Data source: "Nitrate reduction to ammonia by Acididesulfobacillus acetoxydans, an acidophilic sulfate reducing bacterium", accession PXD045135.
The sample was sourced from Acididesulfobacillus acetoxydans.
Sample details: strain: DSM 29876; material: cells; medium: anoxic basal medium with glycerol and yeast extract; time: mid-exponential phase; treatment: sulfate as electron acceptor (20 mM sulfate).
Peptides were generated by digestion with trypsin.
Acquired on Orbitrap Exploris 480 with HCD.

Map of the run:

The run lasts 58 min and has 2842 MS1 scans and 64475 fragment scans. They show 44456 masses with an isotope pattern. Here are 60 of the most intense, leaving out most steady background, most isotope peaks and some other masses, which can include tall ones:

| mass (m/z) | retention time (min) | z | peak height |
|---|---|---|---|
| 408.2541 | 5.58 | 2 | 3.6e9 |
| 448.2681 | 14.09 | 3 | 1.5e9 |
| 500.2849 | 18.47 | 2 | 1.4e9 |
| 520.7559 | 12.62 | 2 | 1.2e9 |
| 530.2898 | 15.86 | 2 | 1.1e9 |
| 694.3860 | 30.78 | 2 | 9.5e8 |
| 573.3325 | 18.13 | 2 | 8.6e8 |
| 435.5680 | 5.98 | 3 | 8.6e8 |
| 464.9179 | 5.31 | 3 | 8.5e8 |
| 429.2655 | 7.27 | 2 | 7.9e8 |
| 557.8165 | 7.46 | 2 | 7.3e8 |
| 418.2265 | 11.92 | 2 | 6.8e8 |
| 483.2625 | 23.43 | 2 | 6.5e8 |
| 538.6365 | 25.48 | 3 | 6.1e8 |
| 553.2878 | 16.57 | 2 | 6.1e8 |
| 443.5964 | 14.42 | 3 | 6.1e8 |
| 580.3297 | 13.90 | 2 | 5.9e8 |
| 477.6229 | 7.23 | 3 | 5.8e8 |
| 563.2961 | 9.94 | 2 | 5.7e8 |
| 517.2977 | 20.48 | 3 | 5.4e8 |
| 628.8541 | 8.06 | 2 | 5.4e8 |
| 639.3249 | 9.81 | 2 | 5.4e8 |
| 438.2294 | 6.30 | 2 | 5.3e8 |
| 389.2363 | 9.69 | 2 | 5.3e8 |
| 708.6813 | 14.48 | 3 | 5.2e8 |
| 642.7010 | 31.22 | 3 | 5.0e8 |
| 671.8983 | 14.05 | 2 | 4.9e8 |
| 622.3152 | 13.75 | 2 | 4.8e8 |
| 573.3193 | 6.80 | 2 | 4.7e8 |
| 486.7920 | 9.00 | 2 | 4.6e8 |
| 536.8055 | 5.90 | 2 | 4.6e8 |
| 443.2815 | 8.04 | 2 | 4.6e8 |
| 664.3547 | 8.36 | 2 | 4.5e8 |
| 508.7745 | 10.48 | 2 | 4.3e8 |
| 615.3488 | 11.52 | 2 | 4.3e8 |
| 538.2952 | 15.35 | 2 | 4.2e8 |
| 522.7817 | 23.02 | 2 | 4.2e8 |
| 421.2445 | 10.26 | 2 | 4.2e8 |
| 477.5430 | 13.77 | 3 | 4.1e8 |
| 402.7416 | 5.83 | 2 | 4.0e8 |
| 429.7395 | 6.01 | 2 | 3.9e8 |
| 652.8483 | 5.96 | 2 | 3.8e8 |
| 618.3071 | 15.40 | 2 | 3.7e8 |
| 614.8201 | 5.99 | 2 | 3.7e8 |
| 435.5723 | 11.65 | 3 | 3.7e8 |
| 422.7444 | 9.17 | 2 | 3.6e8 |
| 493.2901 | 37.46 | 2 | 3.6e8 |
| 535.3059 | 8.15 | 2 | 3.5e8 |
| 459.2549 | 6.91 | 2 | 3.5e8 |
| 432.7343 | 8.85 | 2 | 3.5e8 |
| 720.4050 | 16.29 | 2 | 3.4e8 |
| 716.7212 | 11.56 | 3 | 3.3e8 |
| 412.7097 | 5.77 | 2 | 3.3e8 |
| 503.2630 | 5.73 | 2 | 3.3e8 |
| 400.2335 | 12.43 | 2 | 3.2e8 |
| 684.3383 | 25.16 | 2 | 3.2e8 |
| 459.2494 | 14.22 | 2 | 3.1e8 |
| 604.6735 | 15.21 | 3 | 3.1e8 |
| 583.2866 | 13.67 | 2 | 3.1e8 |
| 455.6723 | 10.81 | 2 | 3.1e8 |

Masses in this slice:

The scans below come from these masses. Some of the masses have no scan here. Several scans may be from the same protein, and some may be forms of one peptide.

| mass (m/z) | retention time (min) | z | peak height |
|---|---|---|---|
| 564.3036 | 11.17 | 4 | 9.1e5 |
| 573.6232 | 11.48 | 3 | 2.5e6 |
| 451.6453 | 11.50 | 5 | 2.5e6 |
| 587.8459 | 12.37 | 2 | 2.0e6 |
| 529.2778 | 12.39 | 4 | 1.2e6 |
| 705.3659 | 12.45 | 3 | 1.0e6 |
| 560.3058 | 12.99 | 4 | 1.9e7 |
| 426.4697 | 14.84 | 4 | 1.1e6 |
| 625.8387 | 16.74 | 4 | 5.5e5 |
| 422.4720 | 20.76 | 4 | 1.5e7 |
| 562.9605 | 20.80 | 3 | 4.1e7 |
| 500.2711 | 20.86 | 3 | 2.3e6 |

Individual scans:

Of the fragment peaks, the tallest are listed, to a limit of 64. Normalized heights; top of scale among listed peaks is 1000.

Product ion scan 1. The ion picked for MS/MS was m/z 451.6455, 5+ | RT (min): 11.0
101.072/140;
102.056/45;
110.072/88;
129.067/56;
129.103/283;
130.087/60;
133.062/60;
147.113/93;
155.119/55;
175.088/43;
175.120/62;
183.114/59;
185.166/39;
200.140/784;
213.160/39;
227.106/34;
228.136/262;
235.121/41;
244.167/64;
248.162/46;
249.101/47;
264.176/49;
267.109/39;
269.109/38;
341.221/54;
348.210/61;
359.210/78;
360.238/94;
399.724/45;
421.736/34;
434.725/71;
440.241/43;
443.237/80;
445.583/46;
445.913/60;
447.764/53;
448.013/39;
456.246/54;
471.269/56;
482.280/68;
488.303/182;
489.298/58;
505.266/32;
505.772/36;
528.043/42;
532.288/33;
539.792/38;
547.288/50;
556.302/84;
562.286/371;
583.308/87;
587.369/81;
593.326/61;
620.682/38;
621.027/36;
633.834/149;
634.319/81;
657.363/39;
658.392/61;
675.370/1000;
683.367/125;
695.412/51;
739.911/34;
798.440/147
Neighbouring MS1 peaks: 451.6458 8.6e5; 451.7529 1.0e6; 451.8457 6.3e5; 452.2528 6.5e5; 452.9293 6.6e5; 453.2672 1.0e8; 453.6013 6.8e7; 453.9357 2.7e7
Fragment ions: 488.303 is y4, 101.072 is a2, 360.238 is y3, 110.072 is imm H, 587.369 is y5, 175.120 is y1, 593.326 is y10(2+), 658.392 is y6, 129.067 is b2, 471.269 is y4-17, 102.056 is imm E, 440.241 is y19(5+), 657.363 is y11(2+), 620.682 is y16(3+)
Putative IDs: {"GAEHPHLAQKPEVW(+15.99)AVQGKR": "35%", "something else": "65%"}
Protein: Large ribosomal subunit protein uL13 (rplM, A0A8S0XVB5), if the peptide is right

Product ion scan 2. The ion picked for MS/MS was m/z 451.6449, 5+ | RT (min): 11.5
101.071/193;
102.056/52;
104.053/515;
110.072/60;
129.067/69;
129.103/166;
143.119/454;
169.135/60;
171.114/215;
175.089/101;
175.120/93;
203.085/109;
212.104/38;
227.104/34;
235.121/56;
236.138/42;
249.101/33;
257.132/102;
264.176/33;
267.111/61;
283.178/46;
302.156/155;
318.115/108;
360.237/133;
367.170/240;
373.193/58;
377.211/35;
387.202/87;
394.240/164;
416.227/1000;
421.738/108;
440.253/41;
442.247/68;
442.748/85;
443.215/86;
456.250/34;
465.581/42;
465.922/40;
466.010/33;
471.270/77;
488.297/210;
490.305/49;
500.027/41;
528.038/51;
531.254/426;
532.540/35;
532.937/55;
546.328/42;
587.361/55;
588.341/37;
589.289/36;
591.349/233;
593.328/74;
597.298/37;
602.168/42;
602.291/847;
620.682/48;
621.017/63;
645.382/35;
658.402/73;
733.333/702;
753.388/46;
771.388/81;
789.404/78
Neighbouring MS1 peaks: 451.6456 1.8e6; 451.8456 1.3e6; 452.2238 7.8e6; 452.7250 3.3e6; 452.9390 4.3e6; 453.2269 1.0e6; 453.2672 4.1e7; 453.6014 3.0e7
Fragment ions: 488.297 is y4, 101.071 is a2, 360.237 is y3, 175.120 is y1, 471.270 is y4-17, 593.328 is y10(2+), 658.402 is y6, 129.067 is b2, 621.017 is y16(3+)+i, 110.072 is imm H, 587.361 is y5, 532.937 is b14(3+), 102.056 is imm E, 620.682 is y16(3+), 465.581 is b13(3+), 236.138 is y4-17(2+)
Putative IDs: {"GAEHPHLAQKPEVW(+15.99)AVQGKR": "35%", "something else": "65%"}
Protein: Large ribosomal subunit protein uL13 (rplM, A0A8S0XVB5), if the peptide is right

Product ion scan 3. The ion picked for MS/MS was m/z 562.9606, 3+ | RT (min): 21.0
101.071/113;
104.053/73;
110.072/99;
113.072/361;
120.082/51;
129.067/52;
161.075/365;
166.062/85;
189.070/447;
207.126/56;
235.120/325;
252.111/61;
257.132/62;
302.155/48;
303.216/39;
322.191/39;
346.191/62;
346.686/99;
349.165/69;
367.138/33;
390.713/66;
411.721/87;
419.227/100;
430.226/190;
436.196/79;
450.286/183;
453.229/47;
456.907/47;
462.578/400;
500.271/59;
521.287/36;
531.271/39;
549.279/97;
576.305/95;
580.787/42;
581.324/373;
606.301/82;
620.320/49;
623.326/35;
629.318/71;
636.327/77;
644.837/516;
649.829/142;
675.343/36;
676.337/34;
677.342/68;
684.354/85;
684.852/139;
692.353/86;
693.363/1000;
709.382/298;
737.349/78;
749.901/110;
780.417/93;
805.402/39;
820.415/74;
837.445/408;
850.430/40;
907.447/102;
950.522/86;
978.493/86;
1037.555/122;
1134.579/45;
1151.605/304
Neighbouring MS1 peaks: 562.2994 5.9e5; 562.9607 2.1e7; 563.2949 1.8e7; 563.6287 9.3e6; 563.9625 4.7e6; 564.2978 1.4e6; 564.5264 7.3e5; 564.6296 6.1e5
Fragment ions: 693.363 is y12(2+), 644.837 is y11(2+), 189.070 is b2, 837.445 is y7, 462.578 is y12(3+), 581.324 is y4, 161.075 is a2, 235.120 is internal-PH, 1151.605 is y10, 709.382 is y5, 450.286 is y3, 684.852 is y12-17(2+), 1037.555 is y9, 101.071 is imm Q, 749.901 is y13(2+), 907.447 is b9, 419.227 is y7(2+), 346.686 is y5-17(2+), 110.072 is imm H, 549.279 is internal-PHNSL, 576.305 is y10(2+), 780.417 is y6, 950.522 is y8, 692.353 is y5-17, 978.493 is b10, 684.354 is y12-18(2+), 606.301 is internal-PHNSLG, 436.196 is internal-PHNS, 737.349 is b7, 636.327 is y11-17(2+), 820.415 is y7-17, 104.053 is imm M, 349.165 is internal-PHN, 390.713 is y6(2+), 252.111 is internal-HN, 500.271 is y13(3+), 207.126 is internal-PH-28, 129.067 is internal-GA, 120.082 is imm F, 302.155 is b3, 1134.579 is y10-17, 850.430 is b8, 303.216 is y2
Putative IDs: {"GMLPHNSLGAQMFRK": "99%"}
Protein: Large ribosomal subunit protein uL13 (rplM, A0A8S0XVB5)

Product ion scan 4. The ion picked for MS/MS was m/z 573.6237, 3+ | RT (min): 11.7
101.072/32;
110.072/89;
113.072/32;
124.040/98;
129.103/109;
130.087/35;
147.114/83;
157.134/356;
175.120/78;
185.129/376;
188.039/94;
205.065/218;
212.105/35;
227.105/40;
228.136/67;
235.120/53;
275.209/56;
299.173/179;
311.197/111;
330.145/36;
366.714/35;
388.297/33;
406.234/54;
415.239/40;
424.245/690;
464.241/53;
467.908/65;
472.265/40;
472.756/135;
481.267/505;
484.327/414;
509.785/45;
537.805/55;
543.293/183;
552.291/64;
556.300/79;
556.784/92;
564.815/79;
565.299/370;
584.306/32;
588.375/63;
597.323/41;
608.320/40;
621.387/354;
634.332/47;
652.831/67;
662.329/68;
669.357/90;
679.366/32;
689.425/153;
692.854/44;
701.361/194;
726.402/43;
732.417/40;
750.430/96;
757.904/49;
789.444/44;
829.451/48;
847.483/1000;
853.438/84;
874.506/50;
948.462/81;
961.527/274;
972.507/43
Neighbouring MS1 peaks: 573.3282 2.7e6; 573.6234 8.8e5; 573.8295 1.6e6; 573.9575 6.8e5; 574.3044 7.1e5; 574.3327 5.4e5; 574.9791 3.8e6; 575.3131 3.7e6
Fragment ions: 205.065 is b2, 701.361 is y12(2+), 129.103 is y1-18, 669.357 is y12-64(2+), 110.072 is imm H, 853.438 is y7, 147.114 is y1, 652.831 is y11(2+), 467.908 is y12(3+), 552.291 is precursor-64(3+), 757.904 is y13(2+), 692.854 is y12-17(2+), 789.444 is y7-64, 597.323 is y4, 732.417 is y6-64, 130.087 is y1-17, 101.072 is imm Q, 584.306 is y10(2+)
Putative IDs: {"GM(+15.99)LPHNSLGAQM(+15.99)FRK": "90%"}
Protein: Large ribosomal subunit protein uL13 (rplM, A0A8S0XVB5)
Likely co-fragmented peptide: ALNPEHPVLR (2+, m/z 573.33): 175.120 is y1, 185.129 is b2, 299.173 is b3, 484.327 is y4, 621.387 is y5, 662.329 is b6, 750.430 is y6, 847.483 is y7, 961.527 is y8

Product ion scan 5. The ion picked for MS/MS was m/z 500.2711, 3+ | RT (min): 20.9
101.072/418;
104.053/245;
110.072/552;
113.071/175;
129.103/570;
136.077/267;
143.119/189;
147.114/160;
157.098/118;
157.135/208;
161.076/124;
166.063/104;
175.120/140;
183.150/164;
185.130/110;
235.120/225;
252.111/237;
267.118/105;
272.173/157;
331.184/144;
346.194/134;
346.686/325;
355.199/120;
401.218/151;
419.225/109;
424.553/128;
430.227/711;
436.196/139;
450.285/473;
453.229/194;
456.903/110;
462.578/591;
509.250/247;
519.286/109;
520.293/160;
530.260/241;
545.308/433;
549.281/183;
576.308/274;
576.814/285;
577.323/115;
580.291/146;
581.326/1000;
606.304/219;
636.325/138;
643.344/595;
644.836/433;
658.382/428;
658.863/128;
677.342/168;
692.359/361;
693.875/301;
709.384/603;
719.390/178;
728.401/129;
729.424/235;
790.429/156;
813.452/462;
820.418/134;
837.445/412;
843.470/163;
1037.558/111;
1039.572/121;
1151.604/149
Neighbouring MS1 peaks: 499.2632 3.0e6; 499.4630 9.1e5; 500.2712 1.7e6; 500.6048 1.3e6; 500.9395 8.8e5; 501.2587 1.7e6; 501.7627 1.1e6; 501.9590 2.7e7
Relative to scan 3, the neutral mass is about 188.07 Da lighter. The peaks in common include scan 3's y5, y7, y7(2+), y9, y10, y10(2+), y11(2+) and y12(3+). Moved by the same mass: that scan's b7 to 549.281 (b5 here), b9 to 719.390 (b7 here), b10 to 790.429 (b8 here).
Fragment ions: 581.326 is y4, 430.227 is y11(3+), 709.384 is y5, 462.578 is y12(3+), 129.103 is y1-18, 110.072 is imm H, 450.285 is y3, 644.836 is y11(2+), 101.072 is imm Q, 837.445 is y7, 692.359 is y5-17, 346.686 is y5-17(2+), 576.814 is y10(2+)+i, 576.308 is y10(2+), 104.053 is imm M, 606.304 is internal-PHNSLG, 549.281 is b5, 719.390 is b7, 183.150 is a2, 147.114 is y1, 790.429 is b8, 1151.604 is y10, 436.196 is internal-PHNS, 636.325 is y11-17(2+), 820.418 is y7-17, 355.199 is y5(2+), 1037.558 is y9, 519.286 is y9(2+), 419.225 is y7(2+)
Putative IDs: {"LPHNSLGAQMFRK": "99%"}
Protein: Large ribosomal subunit protein uL13 (rplM, A0A8S0XVB5)

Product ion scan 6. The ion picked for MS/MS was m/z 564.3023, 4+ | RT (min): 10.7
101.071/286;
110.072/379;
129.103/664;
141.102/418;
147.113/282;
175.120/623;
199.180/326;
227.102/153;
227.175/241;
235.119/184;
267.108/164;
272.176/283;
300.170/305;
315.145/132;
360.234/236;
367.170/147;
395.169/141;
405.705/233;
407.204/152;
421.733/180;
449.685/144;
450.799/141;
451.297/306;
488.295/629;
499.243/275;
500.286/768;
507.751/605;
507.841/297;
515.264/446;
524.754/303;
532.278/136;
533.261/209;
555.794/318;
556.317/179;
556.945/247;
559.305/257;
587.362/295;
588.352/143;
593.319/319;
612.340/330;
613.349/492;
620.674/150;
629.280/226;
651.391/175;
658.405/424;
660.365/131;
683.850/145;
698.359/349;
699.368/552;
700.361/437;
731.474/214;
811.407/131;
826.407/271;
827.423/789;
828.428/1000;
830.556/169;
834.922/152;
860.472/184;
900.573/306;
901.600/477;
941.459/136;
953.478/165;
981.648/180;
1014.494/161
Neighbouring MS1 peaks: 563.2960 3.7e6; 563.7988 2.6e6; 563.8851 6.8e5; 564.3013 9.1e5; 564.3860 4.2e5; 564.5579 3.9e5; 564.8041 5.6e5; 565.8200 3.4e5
Fragment ions: 488.295 is y4, 175.120 is y1, 658.405 is y6, 110.072 is imm H, 593.319 is y10(2+), 587.362 is y5, 101.071 is a2, 360.234 is y3, 629.280 is b6, 860.472 is y7, 407.204 is b8(2+), 620.674 is y16(3+), 367.170 is a4, 395.169 is b4, 941.459 is b9, 315.145 is b6(2+)
Putative IDs: {"GAEHPHLAQKPEVW(+15.99)AVQGKR": "90%"}
Protein: Large ribosomal subunit protein uL13 (rplM, A0A8S0XVB5)

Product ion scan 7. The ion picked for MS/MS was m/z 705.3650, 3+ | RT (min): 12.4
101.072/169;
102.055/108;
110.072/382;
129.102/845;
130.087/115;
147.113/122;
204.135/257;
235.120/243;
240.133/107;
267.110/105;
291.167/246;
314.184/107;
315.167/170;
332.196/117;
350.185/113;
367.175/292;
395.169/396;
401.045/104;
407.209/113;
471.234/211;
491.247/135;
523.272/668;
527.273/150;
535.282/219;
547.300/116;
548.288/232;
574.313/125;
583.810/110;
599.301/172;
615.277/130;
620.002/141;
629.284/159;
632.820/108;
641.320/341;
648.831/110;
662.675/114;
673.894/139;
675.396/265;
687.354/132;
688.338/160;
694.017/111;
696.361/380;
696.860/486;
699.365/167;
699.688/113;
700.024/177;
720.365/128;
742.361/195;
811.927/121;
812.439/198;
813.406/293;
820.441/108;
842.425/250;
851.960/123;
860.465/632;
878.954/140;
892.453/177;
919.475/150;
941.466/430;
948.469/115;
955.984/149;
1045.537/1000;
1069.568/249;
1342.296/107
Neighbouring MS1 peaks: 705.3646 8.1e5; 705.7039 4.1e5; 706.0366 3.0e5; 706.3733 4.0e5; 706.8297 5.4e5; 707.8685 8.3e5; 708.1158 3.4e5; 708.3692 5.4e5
Relative to scan 6, the neutral mass is about 140.11 Da lighter. Recurring here: scan 6's b4, b6, b8(2+) and b9. Shifted by that mass, divided by the ion's charge: that scan's y7 to 720.365 (y6 here), y10(2+) to 523.272 (y9(2+) here).
Fragment ions: 1045.537 is y9, 129.102 is y1-18, 523.272 is y9(2+), 860.465 is y15(2+), 941.466 is b9, 395.169 is b4, 110.072 is imm H, 813.406 is b8, 367.175 is a4, 675.396 is internal-PHLAQK, 204.135 is y2, 842.425 is b15(2+), 1069.568 is b10, 235.120 is internal-HP, 535.282 is b10(2+), 471.234 is b9(2+), 742.361 is b7, 700.024 is precursor-17(3+)+i, 315.167 is y3-17, 101.072 is a2, 699.365 is precursor-18(3+), 629.284 is b6, 955.984 is b17(2+), 615.277 is internal-PEVW(+31.99)A, 720.365 is y6, 851.960 is y15-17(2+), 147.113 is y1, 811.927 is y14(2+), 332.196 is y3, 547.300 is internal-PHLAQ, 948.469 is y8, 130.087 is y1-17, 699.688 is precursor-17(3+), 407.209 is b8(2+), 583.810 is b11(2+), 102.055 is imm E, 314.184 is y3-18, 267.110 is internal-EH
Putative IDs: {"GAEHPHLAQKPEVW(+31.99)AVQGK": "85%", "something else": "15%"}
Protein: Large ribosomal subunit protein uL13 (rplM, A0A8S0XVB5)

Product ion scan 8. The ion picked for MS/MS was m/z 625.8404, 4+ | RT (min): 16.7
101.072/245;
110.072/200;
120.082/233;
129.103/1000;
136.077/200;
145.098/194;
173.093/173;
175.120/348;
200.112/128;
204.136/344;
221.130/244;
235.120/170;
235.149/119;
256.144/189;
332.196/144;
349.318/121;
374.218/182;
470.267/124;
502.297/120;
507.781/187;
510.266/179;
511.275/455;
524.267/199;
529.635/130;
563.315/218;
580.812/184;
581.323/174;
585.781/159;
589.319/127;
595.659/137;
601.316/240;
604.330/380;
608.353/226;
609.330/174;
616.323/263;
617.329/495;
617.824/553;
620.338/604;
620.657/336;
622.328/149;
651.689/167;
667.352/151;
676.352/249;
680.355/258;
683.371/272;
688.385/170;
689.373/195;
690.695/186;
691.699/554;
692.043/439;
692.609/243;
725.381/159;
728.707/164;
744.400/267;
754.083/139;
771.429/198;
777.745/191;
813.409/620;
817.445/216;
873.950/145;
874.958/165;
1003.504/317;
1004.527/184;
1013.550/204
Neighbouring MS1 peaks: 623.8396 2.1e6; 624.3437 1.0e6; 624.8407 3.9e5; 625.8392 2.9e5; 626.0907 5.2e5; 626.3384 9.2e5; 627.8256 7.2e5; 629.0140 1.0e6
Fragment ions: 129.103 is y1-18, 813.409 is b7, 204.136 is y2, 744.400 is b13(2+), 616.323 is b11(2+), 680.355 is b12(2+), 676.352 is b6, 101.072 is imm Q, 563.315 is y15(3+), 1013.550 is y9, 110.072 is imm H, 136.077 is imm Y, 524.267 is b9(2+), 690.695 is b18(3+), 580.812 is b10(2+), 1004.527 is y18-17(2+), 688.385 is y6, 332.196 is y3, 502.297 is y5, 235.149 is a2
Putative IDs: {"VYRGAEHPHLAQKPEVWAVQGK": "99%"}
Protein: Large ribosomal subunit protein uL13 (rplM, A0A8S0XVB5)

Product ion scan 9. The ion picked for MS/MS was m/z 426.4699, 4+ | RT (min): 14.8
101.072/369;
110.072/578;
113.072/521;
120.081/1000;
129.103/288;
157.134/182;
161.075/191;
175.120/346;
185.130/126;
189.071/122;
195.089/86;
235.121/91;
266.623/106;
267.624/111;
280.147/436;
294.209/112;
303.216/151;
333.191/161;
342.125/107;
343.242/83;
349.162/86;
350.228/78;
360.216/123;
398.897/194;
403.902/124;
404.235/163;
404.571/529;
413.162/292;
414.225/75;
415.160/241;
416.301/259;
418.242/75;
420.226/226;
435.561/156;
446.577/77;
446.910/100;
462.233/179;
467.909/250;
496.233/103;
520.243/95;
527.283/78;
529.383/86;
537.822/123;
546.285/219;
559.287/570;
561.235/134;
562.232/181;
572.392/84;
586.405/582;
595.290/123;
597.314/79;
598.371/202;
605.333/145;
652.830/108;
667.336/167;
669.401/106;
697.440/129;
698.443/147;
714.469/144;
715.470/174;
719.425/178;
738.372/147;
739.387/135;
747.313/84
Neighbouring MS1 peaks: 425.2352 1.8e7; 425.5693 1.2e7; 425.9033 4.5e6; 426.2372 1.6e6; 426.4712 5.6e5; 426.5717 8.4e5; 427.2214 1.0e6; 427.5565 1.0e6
Relative to scan 4, this peptide measures about 16.00 Da lighter. Shared peaks include scan 4's y11(2+) and y12(3+). Moved by the same mass: that scan's b2 to 189.071.
Fragment ions: 120.081 is imm F, 110.072 is imm H, 101.072 is imm Q, 129.103 is y1-18, 467.909 is y12(3+), 161.075 is a2, 435.561 is y11(3+), 303.216 is y2, 189.071 is b2, 652.830 is y11(2+), 349.162 is internal-PHN, 527.283 is y9(2+)
Putative IDs: {"GMLPHNSLGAQM(+15.99)FRK": "90%"}
Protein: Large ribosomal subunit protein uL13 (rplM, A0A8S0XVB5)
Likely co-fragmented peptide: HGM(+15.99)AFQGLLKR (3+, m/z 425.24): 175.120 is y1, 195.089 is b2, 342.125 is b3, 413.162 is b4, 416.301 is y3, 529.383 is y4, 586.405 is y5, 714.469 is y6

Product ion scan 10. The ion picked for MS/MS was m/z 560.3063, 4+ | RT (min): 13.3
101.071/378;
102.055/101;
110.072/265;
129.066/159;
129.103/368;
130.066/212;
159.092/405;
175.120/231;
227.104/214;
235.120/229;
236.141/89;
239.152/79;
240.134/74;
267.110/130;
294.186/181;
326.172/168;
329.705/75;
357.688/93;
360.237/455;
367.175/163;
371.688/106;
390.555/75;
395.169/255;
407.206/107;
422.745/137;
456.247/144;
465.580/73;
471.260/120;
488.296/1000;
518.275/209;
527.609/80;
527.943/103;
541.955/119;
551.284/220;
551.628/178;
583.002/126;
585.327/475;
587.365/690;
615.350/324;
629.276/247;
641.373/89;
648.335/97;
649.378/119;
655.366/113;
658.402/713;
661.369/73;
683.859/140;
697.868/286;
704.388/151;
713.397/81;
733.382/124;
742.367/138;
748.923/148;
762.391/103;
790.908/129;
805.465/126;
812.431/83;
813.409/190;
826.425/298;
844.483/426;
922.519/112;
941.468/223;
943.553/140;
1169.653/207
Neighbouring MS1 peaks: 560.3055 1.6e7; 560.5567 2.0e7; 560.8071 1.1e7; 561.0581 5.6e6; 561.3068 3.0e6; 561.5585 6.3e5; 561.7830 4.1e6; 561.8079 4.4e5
Relative to scan 6, the neutral mass is about 15.98 Da lighter. Shared peaks include that scan's b6, b8(2+), b9, y1, y3, y4, y5 and y6. Moved by the same mass, divided by the ion's charge: that scan's y7 to 844.483, y10(2+) to 585.327, y16(3+) to 615.350.
Fragment ions: 488.296 is y4, 658.402 is y6, 587.365 is y5, 585.327 is y10(2+), 360.237 is y3, 844.483 is y7, 159.092 is imm W, 101.071 is a2, 615.350 is y16(3+), 826.425 is b15(2+), 697.868 is b13(2+), 110.072 is imm H, 395.169 is b4, 629.276 is b6, 175.120 is y1, 235.120 is internal-HP, 941.468 is b9, 551.284 is b15(3+), 227.104 is internal-PE, 1169.653 is y10, 813.409 is b8, 294.186 is y5(2+), 326.172 is internal-PEV, 367.175 is a4, 129.066 is b2, 748.923 is y13(2+), 943.553 is y8, 742.367 is b7, 422.745 is y7(2+), 267.110 is internal-EH, 790.908 is b14(2+), 805.465 is y14(2+), 583.002 is y15(3+), 649.378 is y11(2+), 922.519 is y16(2+), 407.206 is b8(2+), 371.688 is b7(2+), 527.943 is b14(3+)+i, 102.055 is imm E, 648.335 is b12(2+), 641.373 is y6-17, 236.141 is y4-17(2+), 527.609 is b14(3+), 329.705 is y6(2+), 390.555 is y10(3+), 465.580 is b13(3+)
Putative IDs: {"GAEHPHLAQKPEVWAVQGKR": "99%"}
Protein: Large ribosomal subunit protein uL13 (rplM, A0A8S0XVB5)

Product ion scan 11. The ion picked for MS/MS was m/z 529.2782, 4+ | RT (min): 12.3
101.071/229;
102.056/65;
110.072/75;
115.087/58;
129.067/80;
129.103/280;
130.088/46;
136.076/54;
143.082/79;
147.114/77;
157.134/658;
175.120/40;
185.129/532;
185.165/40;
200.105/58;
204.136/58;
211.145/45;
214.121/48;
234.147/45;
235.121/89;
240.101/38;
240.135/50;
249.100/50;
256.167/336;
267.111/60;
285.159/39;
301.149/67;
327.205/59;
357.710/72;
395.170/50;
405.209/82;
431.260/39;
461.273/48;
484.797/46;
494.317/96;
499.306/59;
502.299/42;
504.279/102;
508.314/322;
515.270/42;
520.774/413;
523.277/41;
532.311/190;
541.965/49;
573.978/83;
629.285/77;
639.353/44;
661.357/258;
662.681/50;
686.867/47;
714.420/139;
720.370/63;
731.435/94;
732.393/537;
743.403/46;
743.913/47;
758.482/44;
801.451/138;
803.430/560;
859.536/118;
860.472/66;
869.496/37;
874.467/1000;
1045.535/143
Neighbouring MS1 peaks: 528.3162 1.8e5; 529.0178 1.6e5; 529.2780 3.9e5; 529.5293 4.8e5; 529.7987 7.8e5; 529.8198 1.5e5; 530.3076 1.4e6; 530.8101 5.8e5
The same neutral mass as scan 7, at another charge and at about the same time. The peaks in common include that scan's b4, b6, y1, y2, y6, y9, y9(2+) and y15(2+).
Fragment ions: 803.430 is y14-17(2+), 129.103 is y1-18, 101.071 is a2, 1045.535 is y9, 573.978 is y15(3+), 129.067 is b2, 629.285 is b6, 147.114 is y1, 110.072 is imm H, 860.472 is y15(2+), 102.056 is imm E, 720.370 is y6, 204.136 is y2, 662.681 is y17(3+), 395.170 is b4, 686.867 is y12(2+), 130.088 is y1-17, 743.403 is y13(2+), 502.299 is y5, 523.277 is y9(2+), 285.159 is internal-VQG, 431.260 is y4, 240.101 is b3-18
Putative IDs: {"GAEHPHLAQKPEVW(+31.99)AVQGK": "90%"}
Protein: Large ribosomal subunit protein uL13 (rplM, A0A8S0XVB5)

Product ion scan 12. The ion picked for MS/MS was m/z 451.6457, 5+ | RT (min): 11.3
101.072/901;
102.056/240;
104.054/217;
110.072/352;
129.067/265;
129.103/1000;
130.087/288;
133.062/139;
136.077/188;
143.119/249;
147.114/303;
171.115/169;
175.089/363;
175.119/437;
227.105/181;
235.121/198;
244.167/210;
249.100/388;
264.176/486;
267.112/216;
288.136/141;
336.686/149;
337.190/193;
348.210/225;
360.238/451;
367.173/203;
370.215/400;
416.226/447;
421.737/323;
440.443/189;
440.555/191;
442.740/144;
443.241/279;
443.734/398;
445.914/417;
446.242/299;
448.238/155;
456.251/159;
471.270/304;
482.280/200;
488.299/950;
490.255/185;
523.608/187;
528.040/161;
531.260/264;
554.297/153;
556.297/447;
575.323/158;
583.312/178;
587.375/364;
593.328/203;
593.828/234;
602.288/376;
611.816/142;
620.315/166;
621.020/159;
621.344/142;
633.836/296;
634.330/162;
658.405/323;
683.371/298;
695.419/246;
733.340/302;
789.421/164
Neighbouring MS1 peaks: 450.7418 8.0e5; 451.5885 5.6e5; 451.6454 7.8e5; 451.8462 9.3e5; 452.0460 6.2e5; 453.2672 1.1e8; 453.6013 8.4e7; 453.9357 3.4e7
Fragment ions: 488.299 is y4, 101.072 is a2, 360.238 is y3, 175.119 is y1, 110.072 is imm H, 658.405 is y6, 471.270 is y4-17, 129.067 is b2, 102.056 is imm E, 593.828 is y10(2+)+i, 593.328 is y10(2+), 448.238 is precursor-17(5+)
Putative IDs: {"GAEHPHLAQKPEVW(+15.99)AVQGKR": "35%", "something else": "65%"}
Protein: Large ribosomal subunit protein uL13 (rplM, A0A8S0XVB5), if the peptide is right

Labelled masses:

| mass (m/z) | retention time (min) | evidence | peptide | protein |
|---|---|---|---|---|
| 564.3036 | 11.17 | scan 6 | GAEHPHLAQKPEVW(+15.99)AVQGKR | rplM |
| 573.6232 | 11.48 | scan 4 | GM(+15.99)LPHNSLGAQM(+15.99)FRK | rplM |
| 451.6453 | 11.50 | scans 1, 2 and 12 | GAEHPHLAQKPEVW(+15.99)AVQGKR (only a guess) | rplM, if the peptide is right |
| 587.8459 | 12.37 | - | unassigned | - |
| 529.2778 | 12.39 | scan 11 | GAEHPHLAQKPEVW(+31.99)AVQGK | rplM |
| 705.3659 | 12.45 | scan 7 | GAEHPHLAQKPEVW(+31.99)AVQGK | rplM |
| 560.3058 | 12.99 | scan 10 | GAEHPHLAQKPEVWAVQGKR | rplM |
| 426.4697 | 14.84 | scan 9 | GMLPHNSLGAQM(+15.99)FRK | rplM |
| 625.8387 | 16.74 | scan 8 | VYRGAEHPHLAQKPEVWAVQGK | rplM |
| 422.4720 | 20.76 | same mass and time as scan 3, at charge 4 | GMLPHNSLGAQMFRK | rplM |
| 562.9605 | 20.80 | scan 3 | GMLPHNSLGAQMFRK | rplM |
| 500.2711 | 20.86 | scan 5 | LPHNSLGAQMFRK | rplM |

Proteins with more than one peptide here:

- Scans 3, 4, 5, 6, 7, 8, 9, 10 and 11: 5 peptides of Large ribosomal subunit protein uL13 (rplM, A0A8S0XVB5). These scans cover residues 107-121 and 124-146 of its 150 residues. Scans 1, 2 and 12 may belong here too.